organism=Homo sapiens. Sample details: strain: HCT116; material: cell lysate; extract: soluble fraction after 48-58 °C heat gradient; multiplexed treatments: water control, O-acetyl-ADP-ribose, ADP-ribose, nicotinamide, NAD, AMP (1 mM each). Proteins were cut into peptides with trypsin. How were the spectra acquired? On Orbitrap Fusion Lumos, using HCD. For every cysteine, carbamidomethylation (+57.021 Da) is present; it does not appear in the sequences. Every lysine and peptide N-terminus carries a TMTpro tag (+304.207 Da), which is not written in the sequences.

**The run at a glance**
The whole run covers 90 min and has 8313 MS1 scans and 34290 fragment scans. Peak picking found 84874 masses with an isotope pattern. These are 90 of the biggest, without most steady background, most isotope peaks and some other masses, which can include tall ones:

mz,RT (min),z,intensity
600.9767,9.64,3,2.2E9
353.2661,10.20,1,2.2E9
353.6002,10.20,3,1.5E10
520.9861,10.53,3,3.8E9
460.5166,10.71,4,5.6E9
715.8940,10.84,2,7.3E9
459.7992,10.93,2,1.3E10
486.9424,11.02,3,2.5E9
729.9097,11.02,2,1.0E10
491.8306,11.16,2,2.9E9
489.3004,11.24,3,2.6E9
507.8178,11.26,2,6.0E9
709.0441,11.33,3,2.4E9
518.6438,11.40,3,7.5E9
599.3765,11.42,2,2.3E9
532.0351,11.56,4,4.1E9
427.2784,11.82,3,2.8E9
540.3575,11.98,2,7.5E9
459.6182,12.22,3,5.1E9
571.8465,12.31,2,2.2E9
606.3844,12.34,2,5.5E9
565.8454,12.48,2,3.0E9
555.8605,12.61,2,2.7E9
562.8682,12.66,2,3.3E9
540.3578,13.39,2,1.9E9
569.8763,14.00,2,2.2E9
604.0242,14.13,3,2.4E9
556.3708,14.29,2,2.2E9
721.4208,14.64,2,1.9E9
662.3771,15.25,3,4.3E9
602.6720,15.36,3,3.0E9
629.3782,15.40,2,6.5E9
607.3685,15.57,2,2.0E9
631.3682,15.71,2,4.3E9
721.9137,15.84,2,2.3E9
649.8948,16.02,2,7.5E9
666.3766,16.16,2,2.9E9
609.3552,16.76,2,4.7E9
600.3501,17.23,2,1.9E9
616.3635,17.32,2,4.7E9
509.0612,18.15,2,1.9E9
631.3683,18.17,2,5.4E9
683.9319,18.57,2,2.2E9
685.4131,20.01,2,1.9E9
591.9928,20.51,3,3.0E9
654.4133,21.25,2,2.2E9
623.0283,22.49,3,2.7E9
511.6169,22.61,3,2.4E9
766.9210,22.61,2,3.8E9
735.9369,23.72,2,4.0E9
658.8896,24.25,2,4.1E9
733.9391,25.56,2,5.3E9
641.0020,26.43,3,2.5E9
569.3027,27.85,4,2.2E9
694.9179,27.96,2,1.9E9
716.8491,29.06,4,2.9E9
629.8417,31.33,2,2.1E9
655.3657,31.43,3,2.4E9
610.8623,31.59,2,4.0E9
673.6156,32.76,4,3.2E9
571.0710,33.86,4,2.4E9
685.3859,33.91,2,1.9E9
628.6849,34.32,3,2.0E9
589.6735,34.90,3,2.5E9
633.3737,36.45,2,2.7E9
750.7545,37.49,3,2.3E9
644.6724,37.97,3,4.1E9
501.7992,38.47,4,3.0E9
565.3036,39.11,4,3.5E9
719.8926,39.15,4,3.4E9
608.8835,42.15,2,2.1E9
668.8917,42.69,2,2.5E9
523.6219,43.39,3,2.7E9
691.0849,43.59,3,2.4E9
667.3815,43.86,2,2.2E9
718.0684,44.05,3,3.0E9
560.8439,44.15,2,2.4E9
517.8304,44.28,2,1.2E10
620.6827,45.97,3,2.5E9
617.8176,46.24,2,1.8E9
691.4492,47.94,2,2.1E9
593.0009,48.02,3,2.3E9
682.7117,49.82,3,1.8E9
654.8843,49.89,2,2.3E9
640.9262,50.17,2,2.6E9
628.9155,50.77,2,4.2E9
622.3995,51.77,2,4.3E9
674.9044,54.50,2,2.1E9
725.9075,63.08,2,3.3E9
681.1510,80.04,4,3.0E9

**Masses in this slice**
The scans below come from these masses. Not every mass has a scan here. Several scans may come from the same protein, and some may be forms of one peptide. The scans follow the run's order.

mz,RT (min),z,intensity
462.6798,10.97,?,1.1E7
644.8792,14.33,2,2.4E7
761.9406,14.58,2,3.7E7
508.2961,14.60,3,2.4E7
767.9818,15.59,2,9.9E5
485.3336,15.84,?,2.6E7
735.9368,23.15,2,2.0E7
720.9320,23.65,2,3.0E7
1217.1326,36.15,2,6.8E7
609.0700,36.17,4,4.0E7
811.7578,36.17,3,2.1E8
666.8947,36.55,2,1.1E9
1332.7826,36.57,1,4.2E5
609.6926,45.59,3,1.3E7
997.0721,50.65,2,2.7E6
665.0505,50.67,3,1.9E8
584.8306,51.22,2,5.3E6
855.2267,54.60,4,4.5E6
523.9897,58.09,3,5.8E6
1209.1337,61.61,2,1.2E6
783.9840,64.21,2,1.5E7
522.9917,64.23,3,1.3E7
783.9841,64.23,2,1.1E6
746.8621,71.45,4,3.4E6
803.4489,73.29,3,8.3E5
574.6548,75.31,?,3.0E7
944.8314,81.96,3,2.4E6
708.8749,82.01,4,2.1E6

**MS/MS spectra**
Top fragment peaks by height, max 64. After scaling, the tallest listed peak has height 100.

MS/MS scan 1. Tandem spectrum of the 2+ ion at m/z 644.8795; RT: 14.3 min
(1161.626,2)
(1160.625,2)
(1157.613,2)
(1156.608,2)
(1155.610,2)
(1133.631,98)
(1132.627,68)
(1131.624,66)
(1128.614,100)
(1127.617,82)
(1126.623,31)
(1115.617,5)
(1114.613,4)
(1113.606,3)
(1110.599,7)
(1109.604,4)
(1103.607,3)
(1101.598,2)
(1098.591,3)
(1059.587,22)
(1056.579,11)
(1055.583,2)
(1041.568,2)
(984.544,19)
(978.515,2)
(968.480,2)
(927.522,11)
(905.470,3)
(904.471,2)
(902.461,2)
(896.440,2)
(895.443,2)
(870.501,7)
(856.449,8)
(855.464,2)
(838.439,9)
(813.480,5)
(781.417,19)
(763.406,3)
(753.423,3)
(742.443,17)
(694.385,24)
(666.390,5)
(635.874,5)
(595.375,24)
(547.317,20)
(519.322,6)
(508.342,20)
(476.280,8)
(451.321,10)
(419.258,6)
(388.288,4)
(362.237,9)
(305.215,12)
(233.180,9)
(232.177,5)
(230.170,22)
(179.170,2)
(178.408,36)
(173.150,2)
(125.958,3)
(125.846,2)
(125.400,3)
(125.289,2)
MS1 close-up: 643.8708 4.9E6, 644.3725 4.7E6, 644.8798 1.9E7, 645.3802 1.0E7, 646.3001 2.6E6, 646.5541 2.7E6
Fragment matches: 451.321: y1 +K, 508.342: y2 +G, 595.375: y3 +S, 742.443: y4 +F, 813.480: y5 +A, 870.501: y6 +G, 927.522: y7 +G, 362.237: b1 +G, 419.258: b2 +G, 476.280: b3 +G, 547.317: b4 +A, 694.385: b5 +F, 781.417: b6 +S, 838.439: b7 +G, 763.406: b6-H2O, 519.322: a4, 666.390: a5, 753.423: a6, 635.874: precursor-H2O++, 305.215: tag ion
First choice: GGGAFSGK
Conf.: 0.99

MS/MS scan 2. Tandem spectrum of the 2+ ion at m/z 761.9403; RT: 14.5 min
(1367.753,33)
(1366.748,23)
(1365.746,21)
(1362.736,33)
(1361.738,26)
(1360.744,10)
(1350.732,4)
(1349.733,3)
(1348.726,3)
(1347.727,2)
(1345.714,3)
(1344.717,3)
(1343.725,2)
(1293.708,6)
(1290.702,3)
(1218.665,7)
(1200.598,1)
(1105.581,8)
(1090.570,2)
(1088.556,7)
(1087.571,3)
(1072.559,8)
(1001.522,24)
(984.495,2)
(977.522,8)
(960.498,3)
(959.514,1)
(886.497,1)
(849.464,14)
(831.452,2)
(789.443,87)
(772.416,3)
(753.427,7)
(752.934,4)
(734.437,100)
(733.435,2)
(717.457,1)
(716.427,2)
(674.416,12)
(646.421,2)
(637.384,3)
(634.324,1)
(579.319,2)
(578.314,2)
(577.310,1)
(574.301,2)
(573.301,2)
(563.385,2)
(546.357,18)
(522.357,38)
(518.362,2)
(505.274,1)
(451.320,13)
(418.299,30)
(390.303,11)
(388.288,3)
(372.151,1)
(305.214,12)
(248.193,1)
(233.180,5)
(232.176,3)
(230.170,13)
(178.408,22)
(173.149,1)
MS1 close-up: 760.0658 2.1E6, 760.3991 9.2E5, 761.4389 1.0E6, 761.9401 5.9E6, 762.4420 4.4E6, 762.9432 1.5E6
Fragment matches: 451.320: y1 +K, 522.357: y2 +A, 637.384: y3 +D, 734.437: y4 +P, 849.464: y5 +D, 977.522: y6 +Q, 1105.581: y7 +Q, 418.299: b1 +L, 546.357: b2 +Q, 674.416: b3 +Q, 789.443: b4 +D, 886.497: b5 +P, 1001.522: b6 +D, 1072.559: b7 +A, 716.427: y4-H2O, 831.452: y5-H2O, 959.514: y6-H2O, 960.498: y6-NH3, 1087.571: y7-H2O, 1088.556: y7-NH3, 772.416: b4-NH3, 984.495: b6-NH3, 390.303: a1, 518.362: a2, 646.421: a3, 752.934: precursor-H2O++, 753.427: precursor-NH3++, 372.151: int QQD, 305.214: tag ion
First choice: LQQDPDAK
Conf.: 0.99

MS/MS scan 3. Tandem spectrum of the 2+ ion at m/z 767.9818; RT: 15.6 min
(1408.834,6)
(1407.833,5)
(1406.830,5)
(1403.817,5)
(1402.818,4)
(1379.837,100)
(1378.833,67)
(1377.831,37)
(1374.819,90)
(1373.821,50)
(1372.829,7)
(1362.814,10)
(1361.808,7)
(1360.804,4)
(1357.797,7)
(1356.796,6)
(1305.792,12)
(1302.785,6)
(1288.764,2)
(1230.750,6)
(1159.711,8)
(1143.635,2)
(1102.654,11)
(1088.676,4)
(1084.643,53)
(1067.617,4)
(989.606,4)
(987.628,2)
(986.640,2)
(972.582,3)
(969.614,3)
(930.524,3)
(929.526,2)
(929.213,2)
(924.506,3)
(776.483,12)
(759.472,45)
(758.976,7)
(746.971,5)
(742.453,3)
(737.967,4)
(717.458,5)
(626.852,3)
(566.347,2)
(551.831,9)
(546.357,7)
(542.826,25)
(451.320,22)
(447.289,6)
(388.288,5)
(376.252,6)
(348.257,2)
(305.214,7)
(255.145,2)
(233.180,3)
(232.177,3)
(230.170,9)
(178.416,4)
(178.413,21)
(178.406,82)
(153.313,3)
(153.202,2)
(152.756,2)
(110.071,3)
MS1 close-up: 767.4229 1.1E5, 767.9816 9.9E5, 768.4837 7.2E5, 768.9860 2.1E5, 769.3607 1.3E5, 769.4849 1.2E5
Fragment matches: 451.320: y1 +K, 566.347: y2 +D, 776.483: y4 +PL, 989.606: y6 +GR, 1088.676: y7 +V, 1159.711: y8 +A, 376.252: b1 +A, 447.289: b2 +A, 546.357: b3 +V, 969.614: b7, 1084.643: b8 +D, 542.826: b8++, 972.582: y6-NH3, 742.453: b5-NH3, 1067.617: b8-NH3, 348.257: a1, 758.976: precursor-H2O++, 305.214: tag ion
First choice: AAVGRPLDK
Conf.: 0.99

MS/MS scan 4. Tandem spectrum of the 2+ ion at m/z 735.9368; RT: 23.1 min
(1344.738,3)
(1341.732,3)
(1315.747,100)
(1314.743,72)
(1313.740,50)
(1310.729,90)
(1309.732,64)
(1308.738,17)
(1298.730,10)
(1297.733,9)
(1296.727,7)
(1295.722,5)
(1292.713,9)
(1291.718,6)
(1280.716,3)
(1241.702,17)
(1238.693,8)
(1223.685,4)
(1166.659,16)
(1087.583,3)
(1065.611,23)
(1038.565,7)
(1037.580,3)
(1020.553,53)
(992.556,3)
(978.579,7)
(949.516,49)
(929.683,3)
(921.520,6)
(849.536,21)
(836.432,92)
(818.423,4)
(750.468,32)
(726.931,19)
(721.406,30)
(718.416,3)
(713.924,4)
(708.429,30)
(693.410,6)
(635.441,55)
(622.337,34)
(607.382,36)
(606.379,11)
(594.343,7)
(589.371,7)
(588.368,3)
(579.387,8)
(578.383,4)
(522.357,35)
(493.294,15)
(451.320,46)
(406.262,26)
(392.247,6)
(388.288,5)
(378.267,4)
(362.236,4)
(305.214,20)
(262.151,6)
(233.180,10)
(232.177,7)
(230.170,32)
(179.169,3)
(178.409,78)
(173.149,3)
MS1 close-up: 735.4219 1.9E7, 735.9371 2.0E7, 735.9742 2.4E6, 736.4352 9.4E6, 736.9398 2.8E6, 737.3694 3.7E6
Fragment matches: 451.320: y1 +K, 522.357: y2 +A, 635.441: y3 +L, 750.468: y4 +D, 849.536: y5 +V, 978.579: y6 +E, 1065.611: y7 +S, 406.262: b1 +T, 493.294: b2 +S, 622.337: b3 +E, 721.406: b4 +V, 836.432: b5 +D, 949.516: b6 +L, 1020.553: b7 +A, 818.423: b5-H2O, 378.267: a1, 594.343: a3, 693.410: a4, 921.520: a6, 992.556: a7, 726.931: precursor-H2O++, 305.214: tag ion
First choice: TSEVDLAK
Conf.: 0.99

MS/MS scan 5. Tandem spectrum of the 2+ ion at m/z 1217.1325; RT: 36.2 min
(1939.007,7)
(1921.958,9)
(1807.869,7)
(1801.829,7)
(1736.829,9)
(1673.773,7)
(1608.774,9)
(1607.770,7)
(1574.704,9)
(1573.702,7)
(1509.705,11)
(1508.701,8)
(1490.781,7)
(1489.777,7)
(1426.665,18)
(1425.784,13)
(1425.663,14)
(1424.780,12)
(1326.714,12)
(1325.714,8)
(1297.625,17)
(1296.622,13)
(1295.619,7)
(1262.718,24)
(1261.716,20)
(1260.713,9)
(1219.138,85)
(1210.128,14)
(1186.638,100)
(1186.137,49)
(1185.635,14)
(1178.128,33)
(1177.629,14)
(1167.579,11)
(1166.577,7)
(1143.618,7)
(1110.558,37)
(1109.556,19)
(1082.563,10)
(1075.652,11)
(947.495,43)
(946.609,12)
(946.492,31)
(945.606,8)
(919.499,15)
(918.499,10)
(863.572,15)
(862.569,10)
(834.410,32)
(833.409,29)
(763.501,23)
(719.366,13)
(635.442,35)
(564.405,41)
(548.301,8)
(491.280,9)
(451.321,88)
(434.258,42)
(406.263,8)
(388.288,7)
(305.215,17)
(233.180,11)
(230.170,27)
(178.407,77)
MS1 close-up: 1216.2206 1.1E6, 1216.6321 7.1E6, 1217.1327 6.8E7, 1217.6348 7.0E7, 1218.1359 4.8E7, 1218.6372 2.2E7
Fragment matches: 451.321: y1 +K, 564.405: y2 +L, 635.442: y3 +A, 763.501: y4 +Q, 862.569: y5 +V, 434.258: b1 +E, 491.280: b2 +G, 548.301: b3 +G, 719.366: b5 +GN, 833.409: b6 +N, 946.492: b7 +L, 1109.556: b8 +Y, 1166.577: b9 +G, 1295.619: b10 +E, 945.606: y6-CH4SO, 1260.713: y9-CH4SO, 406.263: a1, 918.499: a7, 305.215: tag ion
First choice: EGGGNNLYGEEM(+15.99)VQALK
Conf.: 0.99

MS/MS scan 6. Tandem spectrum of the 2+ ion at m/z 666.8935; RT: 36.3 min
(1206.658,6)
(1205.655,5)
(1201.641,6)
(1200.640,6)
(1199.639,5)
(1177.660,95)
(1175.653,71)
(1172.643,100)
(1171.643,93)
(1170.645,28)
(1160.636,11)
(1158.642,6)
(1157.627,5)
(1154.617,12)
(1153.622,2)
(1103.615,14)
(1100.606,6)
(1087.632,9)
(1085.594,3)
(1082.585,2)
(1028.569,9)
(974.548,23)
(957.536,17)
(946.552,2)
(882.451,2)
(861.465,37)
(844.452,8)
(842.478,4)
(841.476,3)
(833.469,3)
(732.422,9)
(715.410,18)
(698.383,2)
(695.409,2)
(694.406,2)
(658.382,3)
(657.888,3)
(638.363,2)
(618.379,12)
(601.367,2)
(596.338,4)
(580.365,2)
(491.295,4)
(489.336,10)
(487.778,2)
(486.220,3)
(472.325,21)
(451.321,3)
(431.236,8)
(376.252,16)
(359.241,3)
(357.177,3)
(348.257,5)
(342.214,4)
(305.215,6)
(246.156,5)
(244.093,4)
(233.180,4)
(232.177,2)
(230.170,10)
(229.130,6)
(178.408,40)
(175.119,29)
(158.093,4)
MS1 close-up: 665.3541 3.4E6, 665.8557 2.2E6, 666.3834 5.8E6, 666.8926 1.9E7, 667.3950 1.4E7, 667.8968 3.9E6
Fragment matches: 175.119: y1 +R, 246.156: y2 +A, 359.241: y3 +L, 472.325: y4 +L, 601.367: y5 +E, 715.410: y6 +N, 844.452: y7 +E, 957.536: y8 +I, 376.252: b1 +A, 489.336: b2 +I, 618.379: b3 +E, 732.422: b4 +N, 861.465: b5 +E, 974.548: b6 +L, 1087.632: b7 +L, 158.093: y1-NH3, 229.130: y2-NH3, 342.214: y3-NH3, 698.383: y6-NH3, 348.257: a1, 833.469: a5, 946.552: a6, 657.888: precursor-H2O++, 658.382: precursor-NH3++, 357.177: int IEN, 486.220: int IENE, 305.215: tag ion
First choice: AIENELLAR
Conf.: 0.99

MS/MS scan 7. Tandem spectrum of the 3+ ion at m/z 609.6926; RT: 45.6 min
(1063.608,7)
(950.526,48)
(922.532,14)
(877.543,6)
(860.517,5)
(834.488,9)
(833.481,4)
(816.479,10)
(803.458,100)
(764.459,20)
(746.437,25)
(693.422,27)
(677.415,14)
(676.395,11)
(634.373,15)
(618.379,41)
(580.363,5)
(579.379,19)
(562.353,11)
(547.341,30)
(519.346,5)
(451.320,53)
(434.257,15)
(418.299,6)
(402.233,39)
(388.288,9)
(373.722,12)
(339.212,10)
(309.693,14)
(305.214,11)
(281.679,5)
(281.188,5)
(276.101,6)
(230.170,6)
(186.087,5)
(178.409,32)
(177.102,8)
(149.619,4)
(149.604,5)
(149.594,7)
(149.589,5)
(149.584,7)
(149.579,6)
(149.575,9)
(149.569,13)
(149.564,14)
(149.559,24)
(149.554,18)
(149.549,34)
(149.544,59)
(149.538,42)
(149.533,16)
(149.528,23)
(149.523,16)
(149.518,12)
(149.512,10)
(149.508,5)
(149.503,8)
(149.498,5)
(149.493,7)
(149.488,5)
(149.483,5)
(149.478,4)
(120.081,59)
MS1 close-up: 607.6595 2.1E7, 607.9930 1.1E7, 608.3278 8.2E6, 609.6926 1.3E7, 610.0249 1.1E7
Fragment matches: 451.320: y1 +K, 579.379: y2 +Q, 693.422: y3 +N, 764.459: y4 +A, 877.543: y5 +L, 434.257: b1 +E, 547.341: b2 +L, 618.379: b3 +A, 746.437: b4 +Q, 803.458: b5 +G, 950.526: b6 +F, 1063.608: b7 +L, 562.353: y2-NH3, 281.679: y2-NH3++, 676.395: y3-NH3, 860.517: y5-NH3, 519.346: a2, 922.532: a6, 186.087: int QG, 120.081: Imm-F, 305.214: tag ion
First choice: ELAQGFLANQK
Conf.: 0.99

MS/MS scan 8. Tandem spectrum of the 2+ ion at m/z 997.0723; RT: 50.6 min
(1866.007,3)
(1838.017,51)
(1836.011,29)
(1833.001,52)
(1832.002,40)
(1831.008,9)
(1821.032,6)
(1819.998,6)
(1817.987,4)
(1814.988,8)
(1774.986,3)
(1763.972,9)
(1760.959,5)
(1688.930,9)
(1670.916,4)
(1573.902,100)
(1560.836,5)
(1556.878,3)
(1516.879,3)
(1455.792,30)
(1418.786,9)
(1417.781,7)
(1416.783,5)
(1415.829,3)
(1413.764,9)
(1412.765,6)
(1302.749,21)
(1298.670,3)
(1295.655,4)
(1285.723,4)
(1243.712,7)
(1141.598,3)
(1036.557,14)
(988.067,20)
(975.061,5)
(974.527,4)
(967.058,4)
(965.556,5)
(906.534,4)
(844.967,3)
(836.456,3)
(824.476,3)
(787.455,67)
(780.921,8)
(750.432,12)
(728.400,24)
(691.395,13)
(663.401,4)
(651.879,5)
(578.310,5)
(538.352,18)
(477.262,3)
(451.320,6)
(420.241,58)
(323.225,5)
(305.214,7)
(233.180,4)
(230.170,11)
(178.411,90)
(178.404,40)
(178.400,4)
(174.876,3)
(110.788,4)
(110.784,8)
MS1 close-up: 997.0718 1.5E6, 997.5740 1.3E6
Fragment matches: 451.320: y1 +K, 538.352: y2 +S, 750.432: y4 +PD, 906.534: y5 +R, 1302.749: y8 +PWL, 651.879: y8++, 1415.829: y9 +L, 1516.879: y10 +T, 1573.902: y11 +G, 787.455: y11++, 420.241: b1 +N(+0.98), 477.262: b2 +G, 578.310: b3 +T, 691.395: b4 +L, 974.527: b6 +PW, 1243.712: b8 +LR, 1455.792: b10 +PD, 728.400: b10++, 1285.723: y8-NH3, 1556.878: y11-NH3, 663.401: a4, 988.067: precursor-H2O++, 305.214: tag ion
First choice: N(+0.98)GTLPWLRPDSK
Conf.: 0.99

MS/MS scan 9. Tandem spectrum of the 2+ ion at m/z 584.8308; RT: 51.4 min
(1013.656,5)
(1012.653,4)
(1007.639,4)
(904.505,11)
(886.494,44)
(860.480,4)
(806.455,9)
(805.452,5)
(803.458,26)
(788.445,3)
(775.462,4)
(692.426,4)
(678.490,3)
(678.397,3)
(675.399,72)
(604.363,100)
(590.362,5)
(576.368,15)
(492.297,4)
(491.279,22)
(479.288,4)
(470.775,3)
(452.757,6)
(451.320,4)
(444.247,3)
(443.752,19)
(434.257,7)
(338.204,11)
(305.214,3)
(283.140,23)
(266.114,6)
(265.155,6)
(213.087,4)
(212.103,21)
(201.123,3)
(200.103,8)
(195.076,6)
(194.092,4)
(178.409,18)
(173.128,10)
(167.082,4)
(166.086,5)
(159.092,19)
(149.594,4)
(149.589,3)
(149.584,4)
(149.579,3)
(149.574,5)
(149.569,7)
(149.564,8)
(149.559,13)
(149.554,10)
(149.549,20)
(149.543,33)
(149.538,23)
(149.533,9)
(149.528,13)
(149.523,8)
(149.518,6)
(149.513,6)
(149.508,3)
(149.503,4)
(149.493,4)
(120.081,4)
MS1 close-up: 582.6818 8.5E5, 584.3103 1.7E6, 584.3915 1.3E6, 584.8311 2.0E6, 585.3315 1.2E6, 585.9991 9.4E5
Fragment matches: 166.086: y1 +F, 265.155: y2 +V, 434.257: b1 +E, 491.279: b2 +G, 604.363: b3 +I, 675.399: b4 +A, 803.458: b5 +Q, 904.505: b6 +T, 886.494: b6-H2O, 576.368: a3, 775.462: a5, 173.128: int TV-CO, 200.103: int AQ, 201.123: int TV, 120.081: Imm-F, 305.214: tag ion
First choice: EGIAQTVF
Conf.: 0.99

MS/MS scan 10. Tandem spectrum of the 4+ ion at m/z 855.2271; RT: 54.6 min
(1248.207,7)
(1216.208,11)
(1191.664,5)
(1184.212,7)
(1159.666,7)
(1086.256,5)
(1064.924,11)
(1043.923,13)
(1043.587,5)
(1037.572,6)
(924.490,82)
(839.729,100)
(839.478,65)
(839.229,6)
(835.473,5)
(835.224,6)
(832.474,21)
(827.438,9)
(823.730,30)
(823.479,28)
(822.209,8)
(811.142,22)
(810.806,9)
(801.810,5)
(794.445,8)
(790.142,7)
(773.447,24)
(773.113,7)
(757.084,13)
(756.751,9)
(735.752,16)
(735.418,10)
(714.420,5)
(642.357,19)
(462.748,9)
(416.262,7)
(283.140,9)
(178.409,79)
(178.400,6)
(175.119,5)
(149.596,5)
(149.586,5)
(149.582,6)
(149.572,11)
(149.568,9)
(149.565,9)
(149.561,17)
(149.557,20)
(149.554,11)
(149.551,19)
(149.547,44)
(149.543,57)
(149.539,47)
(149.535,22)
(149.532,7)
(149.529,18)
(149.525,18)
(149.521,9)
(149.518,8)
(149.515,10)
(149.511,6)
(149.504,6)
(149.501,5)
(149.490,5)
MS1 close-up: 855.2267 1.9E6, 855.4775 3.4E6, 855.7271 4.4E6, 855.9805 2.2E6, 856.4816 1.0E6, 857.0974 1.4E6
Fragment matches: 175.119: y1 +R, 416.262: y4 +AVA, 642.357: y6 +PE, 827.438: y8 +GQ, 924.490: y9 +P, 462.748: y9++, 1037.572: y10 +L, 756.751: b14+++, 794.445: b15+++ +L, 839.229: precursor-CH4SO++++, 757.084: b14+++ isotope
First choice: KVQQELSRPGM(+15.99)LEM(+15.99)LLPGQPEAVAR
Conf.: 0.90

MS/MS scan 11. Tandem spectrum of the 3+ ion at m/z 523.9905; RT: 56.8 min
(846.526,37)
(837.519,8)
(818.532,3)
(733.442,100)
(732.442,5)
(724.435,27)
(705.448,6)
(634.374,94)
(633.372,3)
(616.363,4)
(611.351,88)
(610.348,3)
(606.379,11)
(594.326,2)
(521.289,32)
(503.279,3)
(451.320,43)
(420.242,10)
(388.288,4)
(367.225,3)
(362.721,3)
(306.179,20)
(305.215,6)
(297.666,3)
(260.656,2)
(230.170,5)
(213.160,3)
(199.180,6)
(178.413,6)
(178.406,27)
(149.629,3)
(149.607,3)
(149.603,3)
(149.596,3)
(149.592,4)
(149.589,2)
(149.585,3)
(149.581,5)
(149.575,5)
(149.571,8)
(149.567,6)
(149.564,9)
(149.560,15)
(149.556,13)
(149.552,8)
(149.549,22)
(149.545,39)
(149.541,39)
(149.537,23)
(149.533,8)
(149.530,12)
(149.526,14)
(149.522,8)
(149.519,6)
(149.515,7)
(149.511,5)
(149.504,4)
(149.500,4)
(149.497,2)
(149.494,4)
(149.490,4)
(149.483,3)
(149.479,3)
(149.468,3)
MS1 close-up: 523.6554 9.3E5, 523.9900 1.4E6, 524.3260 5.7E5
Fragment matches: 451.320: y1 +K, 611.351: y2 +C, 306.179: y2++, 724.435: y3 +L, 362.721: y3++, 837.519: y4 +L, 420.242: b1 +D, 521.289: b2 +T, 634.374: b3 +I, 733.442: b4 +V, 846.526: b5 +L, 594.326: y2-NH3, 297.666: y2-NH3++, 503.279: b2-H2O, 616.363: b3-H2O, 606.379: a3, 705.448: a4, 818.532: a5, 213.160: int IV, 305.215: tag ion
First choice: DTIVLLCK
Conf.: 0.99

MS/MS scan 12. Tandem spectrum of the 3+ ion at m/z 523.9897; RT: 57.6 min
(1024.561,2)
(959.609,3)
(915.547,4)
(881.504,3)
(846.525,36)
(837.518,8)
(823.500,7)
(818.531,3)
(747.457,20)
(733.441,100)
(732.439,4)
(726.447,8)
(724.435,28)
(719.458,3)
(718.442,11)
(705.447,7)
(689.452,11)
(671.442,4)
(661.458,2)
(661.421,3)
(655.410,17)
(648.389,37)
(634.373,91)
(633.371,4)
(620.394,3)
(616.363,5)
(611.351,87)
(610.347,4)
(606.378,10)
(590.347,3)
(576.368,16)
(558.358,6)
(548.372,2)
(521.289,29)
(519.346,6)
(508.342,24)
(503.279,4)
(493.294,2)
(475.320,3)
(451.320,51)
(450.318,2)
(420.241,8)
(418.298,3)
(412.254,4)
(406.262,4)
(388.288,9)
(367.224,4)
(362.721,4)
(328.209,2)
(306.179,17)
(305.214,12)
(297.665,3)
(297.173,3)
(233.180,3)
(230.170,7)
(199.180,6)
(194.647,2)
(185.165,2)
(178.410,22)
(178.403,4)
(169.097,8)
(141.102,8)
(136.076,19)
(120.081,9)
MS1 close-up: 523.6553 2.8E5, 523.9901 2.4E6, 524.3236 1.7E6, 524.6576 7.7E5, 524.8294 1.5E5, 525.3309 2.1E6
Same precursor as scan 11. The peaks in common include scan 11's b4, b5, y1, y2, y2++, y3, y3++ and y4.
Fragment matches: 451.320: y1 +K, 611.351: y2 +C, 306.179: y2++, 724.435: y3 +L, 362.721: y3++, 837.518: y4 +L, 420.241: b1 +D, 521.289: b2 +T, 634.373: b3 +I, 733.441: b4 +V, 846.525: b5 +L, 959.609: b6 +L, 297.665: y2-NH3++, 503.279: b2-H2O, 616.363: b3-H2O, 493.294: a2, 606.378: a3, 705.447: a4, 818.531: a5, 305.214: tag ion
First choice: DTIVLLCK
Conf.: 0.99

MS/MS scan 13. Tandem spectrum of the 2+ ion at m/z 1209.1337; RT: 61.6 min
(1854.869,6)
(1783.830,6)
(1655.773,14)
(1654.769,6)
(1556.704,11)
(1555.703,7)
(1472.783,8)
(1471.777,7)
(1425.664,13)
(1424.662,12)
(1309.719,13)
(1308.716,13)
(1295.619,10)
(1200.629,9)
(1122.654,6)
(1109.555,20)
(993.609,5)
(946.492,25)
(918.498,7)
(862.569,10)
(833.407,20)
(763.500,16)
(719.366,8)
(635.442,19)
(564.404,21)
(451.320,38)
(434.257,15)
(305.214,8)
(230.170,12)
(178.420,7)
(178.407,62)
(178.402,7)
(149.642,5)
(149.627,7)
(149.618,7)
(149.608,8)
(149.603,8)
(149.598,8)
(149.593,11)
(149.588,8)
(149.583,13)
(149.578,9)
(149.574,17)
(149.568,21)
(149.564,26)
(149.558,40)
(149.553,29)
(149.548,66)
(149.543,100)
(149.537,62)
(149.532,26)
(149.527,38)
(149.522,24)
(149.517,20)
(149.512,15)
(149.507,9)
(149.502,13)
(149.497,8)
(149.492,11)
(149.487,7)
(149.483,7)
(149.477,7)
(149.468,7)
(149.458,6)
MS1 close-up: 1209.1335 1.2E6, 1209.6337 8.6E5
Relative to scan 5, the neutral mass is about 16.00 Da lighter. The peaks in common include that scan's b7, b8, b10, y1, y2, y3, y4 and y5.
Fragment matches: 451.320: y1 +K, 564.404: y2 +L, 635.442: y3 +A, 763.500: y4 +Q, 862.569: y5 +V, 993.609: y6 +M, 1122.654: y7 +E, 1308.716: y9 +GE, 1471.777: y10 +Y, 434.257: b1 +E, 719.366: b5, 833.407: b6 +N, 946.492: b7 +L, 1109.555: b8 +Y, 1295.619: b10 +GE, 1424.662: b11 +E, 1555.703: b12 +M, 1654.769: b13 +V, 918.498: a7, 1200.629: precursor-NH3++, 305.214: tag ion, 1309.719: y9 isotope, 1425.664: b11 isotope, 1472.783: y10 isotope, 1556.704: b12 isotope
First choice: EGGGNNLYGEEMVQALK
Conf.: 0.99

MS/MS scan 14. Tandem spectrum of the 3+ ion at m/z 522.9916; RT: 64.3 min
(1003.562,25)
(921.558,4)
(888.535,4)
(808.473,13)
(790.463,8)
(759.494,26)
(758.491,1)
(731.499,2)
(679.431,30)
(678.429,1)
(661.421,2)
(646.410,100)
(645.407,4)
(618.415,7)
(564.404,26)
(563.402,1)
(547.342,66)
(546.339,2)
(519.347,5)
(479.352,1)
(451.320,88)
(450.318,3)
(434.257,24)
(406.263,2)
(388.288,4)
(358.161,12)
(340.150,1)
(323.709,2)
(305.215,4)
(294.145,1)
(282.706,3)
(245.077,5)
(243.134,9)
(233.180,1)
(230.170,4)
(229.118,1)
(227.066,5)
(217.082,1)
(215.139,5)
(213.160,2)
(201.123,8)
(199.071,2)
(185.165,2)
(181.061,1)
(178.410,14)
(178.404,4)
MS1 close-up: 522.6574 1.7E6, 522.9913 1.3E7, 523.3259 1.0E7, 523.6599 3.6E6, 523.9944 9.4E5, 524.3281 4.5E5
Fragment matches: 451.320: y1 +K, 564.404: y2 +L, 282.706: y2++, 679.431: y3 +D, 808.473: y4 +E, 921.558: y5 +L, 434.257: b1 +E, 547.342: b2 +I, 646.410: b3 +V, 759.494: b4 +L, 888.535: b5 +E, 1003.562: b6 +D, 661.421: y3-H2O, 790.463: y4-H2O, 406.263: a1, 519.347: a2, 618.415: a3, 731.499: a4, 185.165: int IV-CO, 201.123: int DL-CO, 213.160: int IV, 215.139: int LE-CO, 217.082: int ED-CO, 227.066: int ED-H2O, 229.118: int DL, 243.134: int LE, 245.077: int ED, 340.150: int LED-H2O, 358.161: int LED, 305.215: tag ion
First choice: EIVLEDLK
Conf.: 0.99

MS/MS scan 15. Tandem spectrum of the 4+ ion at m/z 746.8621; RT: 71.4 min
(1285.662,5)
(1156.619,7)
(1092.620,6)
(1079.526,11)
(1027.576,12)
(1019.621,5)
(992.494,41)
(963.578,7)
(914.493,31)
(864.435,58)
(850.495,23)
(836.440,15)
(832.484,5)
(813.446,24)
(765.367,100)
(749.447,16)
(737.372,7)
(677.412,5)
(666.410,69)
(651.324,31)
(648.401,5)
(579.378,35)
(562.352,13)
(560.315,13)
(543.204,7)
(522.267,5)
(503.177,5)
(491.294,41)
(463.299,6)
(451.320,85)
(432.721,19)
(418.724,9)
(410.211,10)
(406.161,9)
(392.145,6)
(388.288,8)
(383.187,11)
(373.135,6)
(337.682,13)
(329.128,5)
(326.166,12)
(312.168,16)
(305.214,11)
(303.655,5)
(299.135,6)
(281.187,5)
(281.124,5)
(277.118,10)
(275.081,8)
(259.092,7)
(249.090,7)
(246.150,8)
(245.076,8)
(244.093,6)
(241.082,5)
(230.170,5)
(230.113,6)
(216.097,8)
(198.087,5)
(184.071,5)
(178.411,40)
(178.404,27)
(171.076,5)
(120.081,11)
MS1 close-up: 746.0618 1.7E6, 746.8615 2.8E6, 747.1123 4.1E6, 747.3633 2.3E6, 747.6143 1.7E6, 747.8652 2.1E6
Fragment matches: 451.320: y1 +K, 579.378: y2 +Q, 666.410: y3 +S, 813.446: y4 +M(+15.99), 914.493: y5 +T, 1027.576: y6 +L, 1156.619: y7 +E, 1285.662: y8 +E, 491.294: b1 +W, 651.324: b2 +C, 765.367: b3 +N, 864.435: b4 +V, 992.494: b5 +Q, 1079.526: b6 +S, 562.352: y2-NH3, 648.401: y3-H2O, 749.447: y4-CH4SO, 850.495: y5-CH4SO, 963.578: y6-CH4SO, 1092.620: y7-CH4SO, 463.299: a1, 737.372: a3, 836.440: a4, 198.087: int QS-H2O, 216.097: int QS, 230.113: int TQ, 241.082: int EE-H2O, 244.093: int QD, 245.076: int DE, 249.090: int TM(+15.99), 259.092: int EE, 275.081: int CN, 277.118: int EF, 373.135: int QDE, 392.145: int DEF, 406.161: int EFE, 120.081: Imm-F, 305.214: tag ion
First choice: WCNVQSTQDEFEELTM(+15.99)SQK
Conf.: 0.99

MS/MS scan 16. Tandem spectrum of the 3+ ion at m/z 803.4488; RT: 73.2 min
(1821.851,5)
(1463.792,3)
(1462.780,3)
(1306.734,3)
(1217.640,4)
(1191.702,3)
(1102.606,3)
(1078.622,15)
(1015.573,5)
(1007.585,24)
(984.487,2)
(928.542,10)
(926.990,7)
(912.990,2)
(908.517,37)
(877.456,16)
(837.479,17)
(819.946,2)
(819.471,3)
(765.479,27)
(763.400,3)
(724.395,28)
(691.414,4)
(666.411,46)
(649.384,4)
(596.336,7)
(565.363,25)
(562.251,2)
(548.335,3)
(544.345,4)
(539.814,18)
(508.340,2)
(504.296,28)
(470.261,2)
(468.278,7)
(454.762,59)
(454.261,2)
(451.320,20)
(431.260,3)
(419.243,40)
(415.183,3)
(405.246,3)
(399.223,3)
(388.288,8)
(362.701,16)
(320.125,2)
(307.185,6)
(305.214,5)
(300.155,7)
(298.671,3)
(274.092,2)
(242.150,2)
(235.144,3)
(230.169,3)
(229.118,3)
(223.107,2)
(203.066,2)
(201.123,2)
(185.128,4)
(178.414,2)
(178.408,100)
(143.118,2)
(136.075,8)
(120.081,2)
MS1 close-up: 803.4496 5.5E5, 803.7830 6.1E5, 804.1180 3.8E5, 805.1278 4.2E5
Fragment matches: 451.320: y1 +K, 565.363: y2 +N, 666.411: y3 +T, 765.479: y4 +V, 928.542: y5 +Y, 1015.573: y6 +S, 1102.606: y7 +S, 1217.640: y8 +D, 468.278: b1 +Y, 596.336: b2 +Q, 724.395: b3 +Q, 837.479: b4 +L, 908.517: b5 +A, 1007.585: b6 +V, 1078.622: b7 +A, 1191.702: b8 +L, 1306.734: b9 +D, 548.335: y2-NH3, 649.384: y3-NH3, 819.471: b4-H2O, 1462.780: b11-H2O, 185.128: int LA, 201.123: int VT, 203.066: int DS, 229.118: int LD, 242.150: int QL, 300.155: int ALD, 399.223: int VALD, 136.075: Imm-Y, 305.214: tag ion, 1463.792: b11-H2O isotope
First choice: YQQLAVALDSSYVTNK
Conf.: 0.99

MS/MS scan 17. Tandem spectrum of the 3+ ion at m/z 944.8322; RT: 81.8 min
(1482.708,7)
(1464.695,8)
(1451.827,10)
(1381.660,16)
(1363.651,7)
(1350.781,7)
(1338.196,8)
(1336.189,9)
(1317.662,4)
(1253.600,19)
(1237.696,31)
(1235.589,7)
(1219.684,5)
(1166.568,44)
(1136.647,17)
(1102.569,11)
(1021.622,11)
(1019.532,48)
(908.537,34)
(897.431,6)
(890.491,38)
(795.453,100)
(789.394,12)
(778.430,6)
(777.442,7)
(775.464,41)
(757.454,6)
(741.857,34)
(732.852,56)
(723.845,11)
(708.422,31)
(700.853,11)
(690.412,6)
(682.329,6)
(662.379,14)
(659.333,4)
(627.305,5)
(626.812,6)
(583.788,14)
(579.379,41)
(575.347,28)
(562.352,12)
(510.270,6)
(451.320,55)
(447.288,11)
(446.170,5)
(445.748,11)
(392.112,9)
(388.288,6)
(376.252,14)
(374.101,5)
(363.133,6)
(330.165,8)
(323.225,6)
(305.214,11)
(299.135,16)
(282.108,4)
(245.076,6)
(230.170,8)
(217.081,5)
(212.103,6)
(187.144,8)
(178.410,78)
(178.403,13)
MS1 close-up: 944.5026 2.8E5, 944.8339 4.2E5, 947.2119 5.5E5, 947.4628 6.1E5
Fragment matches: 451.320: y1 +K, 579.379: y2 +Q, 708.422: y3 +E, 795.453: y4 +S, 908.537: y5 +L, 1021.622: y6 +L, 1136.647: y7 +D, 1237.696: y8 +T, 1350.781: y9 +I, 1451.827: y10 +T, 376.252: b1 +A, 447.288: b2 +A, 575.347: b3 +Q, 662.379: b4 +S, 775.464: b5 +L, 890.491: b6 +D, 1019.532: b7 +E, 1166.568: b8 +M(+15.99), 1253.600: b9 +S, 1381.660: b10 +Q, 1482.708: b11 +T, 562.352: y2-NH3, 690.412: y3-H2O, 777.442: y4-H2O, 778.430: y4-NH3, 1219.684: y8-H2O, 757.454: b5-H2O, 1102.569: b8-CH4SO, 1235.589: b9-H2O, 1317.662: b10-CH4SO, 1363.651: b10-H2O, 1464.695: b11-H2O, 217.081: int TD, 245.076: int DE, 330.165: int ITD, 363.133: int M(+15.99)SQ, 374.101: int DEM(+15.99)-H2O, 392.112: int DEM(+15.99), 305.214: tag ion
First choice: AAQSLDEM(+15.99)SQTITDLLSEQK
Conf.: 0.99

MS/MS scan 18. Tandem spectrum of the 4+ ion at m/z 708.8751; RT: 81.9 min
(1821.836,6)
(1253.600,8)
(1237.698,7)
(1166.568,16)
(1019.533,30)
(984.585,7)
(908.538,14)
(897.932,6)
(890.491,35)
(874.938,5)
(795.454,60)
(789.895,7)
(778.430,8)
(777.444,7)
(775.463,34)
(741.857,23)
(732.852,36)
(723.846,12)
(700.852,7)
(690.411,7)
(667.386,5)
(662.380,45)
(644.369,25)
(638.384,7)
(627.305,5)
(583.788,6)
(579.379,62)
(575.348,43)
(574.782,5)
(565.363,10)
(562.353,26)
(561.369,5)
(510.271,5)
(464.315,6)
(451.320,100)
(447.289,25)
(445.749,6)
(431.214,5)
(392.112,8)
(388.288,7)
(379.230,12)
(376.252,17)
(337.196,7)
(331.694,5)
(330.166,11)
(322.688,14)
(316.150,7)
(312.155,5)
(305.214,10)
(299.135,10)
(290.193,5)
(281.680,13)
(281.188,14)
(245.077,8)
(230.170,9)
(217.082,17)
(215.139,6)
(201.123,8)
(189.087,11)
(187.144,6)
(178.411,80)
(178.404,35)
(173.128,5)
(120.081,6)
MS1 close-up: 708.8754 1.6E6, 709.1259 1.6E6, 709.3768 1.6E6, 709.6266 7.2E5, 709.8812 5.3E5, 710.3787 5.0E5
The same neutral mass as scan 17, at another charge and at about the same time. Shared peaks include scan 17's b7, b8, b9, y1, y2, y4, y5 and y8.
Fragment matches: 451.320: y1 +K, 579.379: y2 +Q, 290.193: y2++, 795.454: y4 +SE, 908.538: y5 +L, 1237.698: y8 +TDL, 376.252: b1 +A, 447.289: b2 +A, 575.348: b3 +Q, 662.380: b4 +S, 775.463: b5 +L, 890.491: b6 +D, 1019.533: b7 +E, 1166.568: b8 +M(+15.99), 1253.600: b9 +S, 561.369: y2-H2O, 562.353: y2-NH3, 281.680: y2-NH3++, 690.411: y3-H2O, 777.444: y4-H2O, 778.430: y4-NH3, 667.386: y9-NH3++, 644.369: b4-H2O, 173.128: int SL-CO, 187.144: int TI-CO, 189.087: int TD-CO, 201.123: int SL, 215.139: int TI, 217.082: int TD, 245.077: int DE, 312.155: int ITD-H2O, 316.150: int SLD, 330.166: int ITD, 392.112: int DEM(+15.99), 431.214: int TITD, 305.214: tag ion
First choice: AAQSLDEM(+15.99)SQTITDLLSEQK
Conf.: 0.99

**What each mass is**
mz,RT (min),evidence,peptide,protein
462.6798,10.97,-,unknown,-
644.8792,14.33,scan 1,GGGAFSGK,MAT2A (or a close relative)
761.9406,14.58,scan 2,LQQDPDAK,MAT2A
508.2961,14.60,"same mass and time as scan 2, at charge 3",LQQDPDAK,MAT2A
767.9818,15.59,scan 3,AAVGRPLDK,PDCD6IP
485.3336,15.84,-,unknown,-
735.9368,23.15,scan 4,TSEVDLAK,PDCD6IP
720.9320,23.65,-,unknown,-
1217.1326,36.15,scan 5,EGGGNNLYGEEM(+15.99)VQALK,GSS
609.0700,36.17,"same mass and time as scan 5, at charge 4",EGGGNNLYGEEM(+15.99)VQALK,GSS
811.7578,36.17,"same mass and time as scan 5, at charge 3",EGGGNNLYGEEM(+15.99)VQALK,GSS
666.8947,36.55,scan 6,AIENELLAR,GSS
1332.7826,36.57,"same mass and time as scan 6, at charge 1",AIENELLAR,GSS
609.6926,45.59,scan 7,ELAQGFLANQK,RB1CC1
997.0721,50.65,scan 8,N(+0.98)GTLPWLRPDSK,MAT2A
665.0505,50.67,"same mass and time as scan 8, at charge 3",N(+0.98)GTLPWLRPDSK,MAT2A
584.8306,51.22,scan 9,EGIAQTVF,GSS
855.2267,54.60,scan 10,KVQQELSRPGM(+15.99)LEM(+15.99)LLPGQPEAVAR,GSS
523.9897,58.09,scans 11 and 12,DTIVLLCK,PDCD6IP
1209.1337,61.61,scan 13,EGGGNNLYGEEMVQALK,GSS
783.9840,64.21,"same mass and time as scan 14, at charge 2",EIVLEDLK,RB1CC1
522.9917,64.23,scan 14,EIVLEDLK,RB1CC1
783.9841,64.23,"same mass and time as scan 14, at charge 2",EIVLEDLK,RB1CC1
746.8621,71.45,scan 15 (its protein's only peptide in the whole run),WCNVQSTQDEFEELTM(+15.99)SQK,DCK (rests on one peptide)
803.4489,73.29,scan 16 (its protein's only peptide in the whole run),YQQLAVALDSSYVTNK,GOLGA2 (rests on one peptide)
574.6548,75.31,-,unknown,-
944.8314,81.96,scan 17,AAQSLDEM(+15.99)SQTITDLLSEQK,RB1CC1
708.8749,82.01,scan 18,AAQSLDEM(+15.99)SQTITDLLSEQK,RB1CC1

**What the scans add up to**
- Scans 1, 2 and 8: 3 peptides of S-adenosylmethionine synthase isoform type-2 (MAT2A, P31153). These scans cover residues 46-53, 170-181 and 278-285 of its 395 residues. 1 of the peptides could also come from a close relative.
- Scans 3, 4, 11 and 12: 3 peptides of Programmed cell death 6-interacting protein (PDCD6IP, Q8WUM4). These scans cover residues 12-19, 52-60 and 518-525 of its 868 residues.
- Scans 5, 6, 9, 10 and 13: 4 peptides of Glutathione synthetase (GSS, P48637). These scans cover residues 113-120, 222-230, 306-330 and 368-384 of its 474 residues.
- Scans 7, 14, 17 and 18: 3 peptides of RB1-inducible coiled-coil protein 1 (RB1CC1, Q8TDY2). These scans cover residues 388-398, 621-640 and 956-963 of its 1594 residues.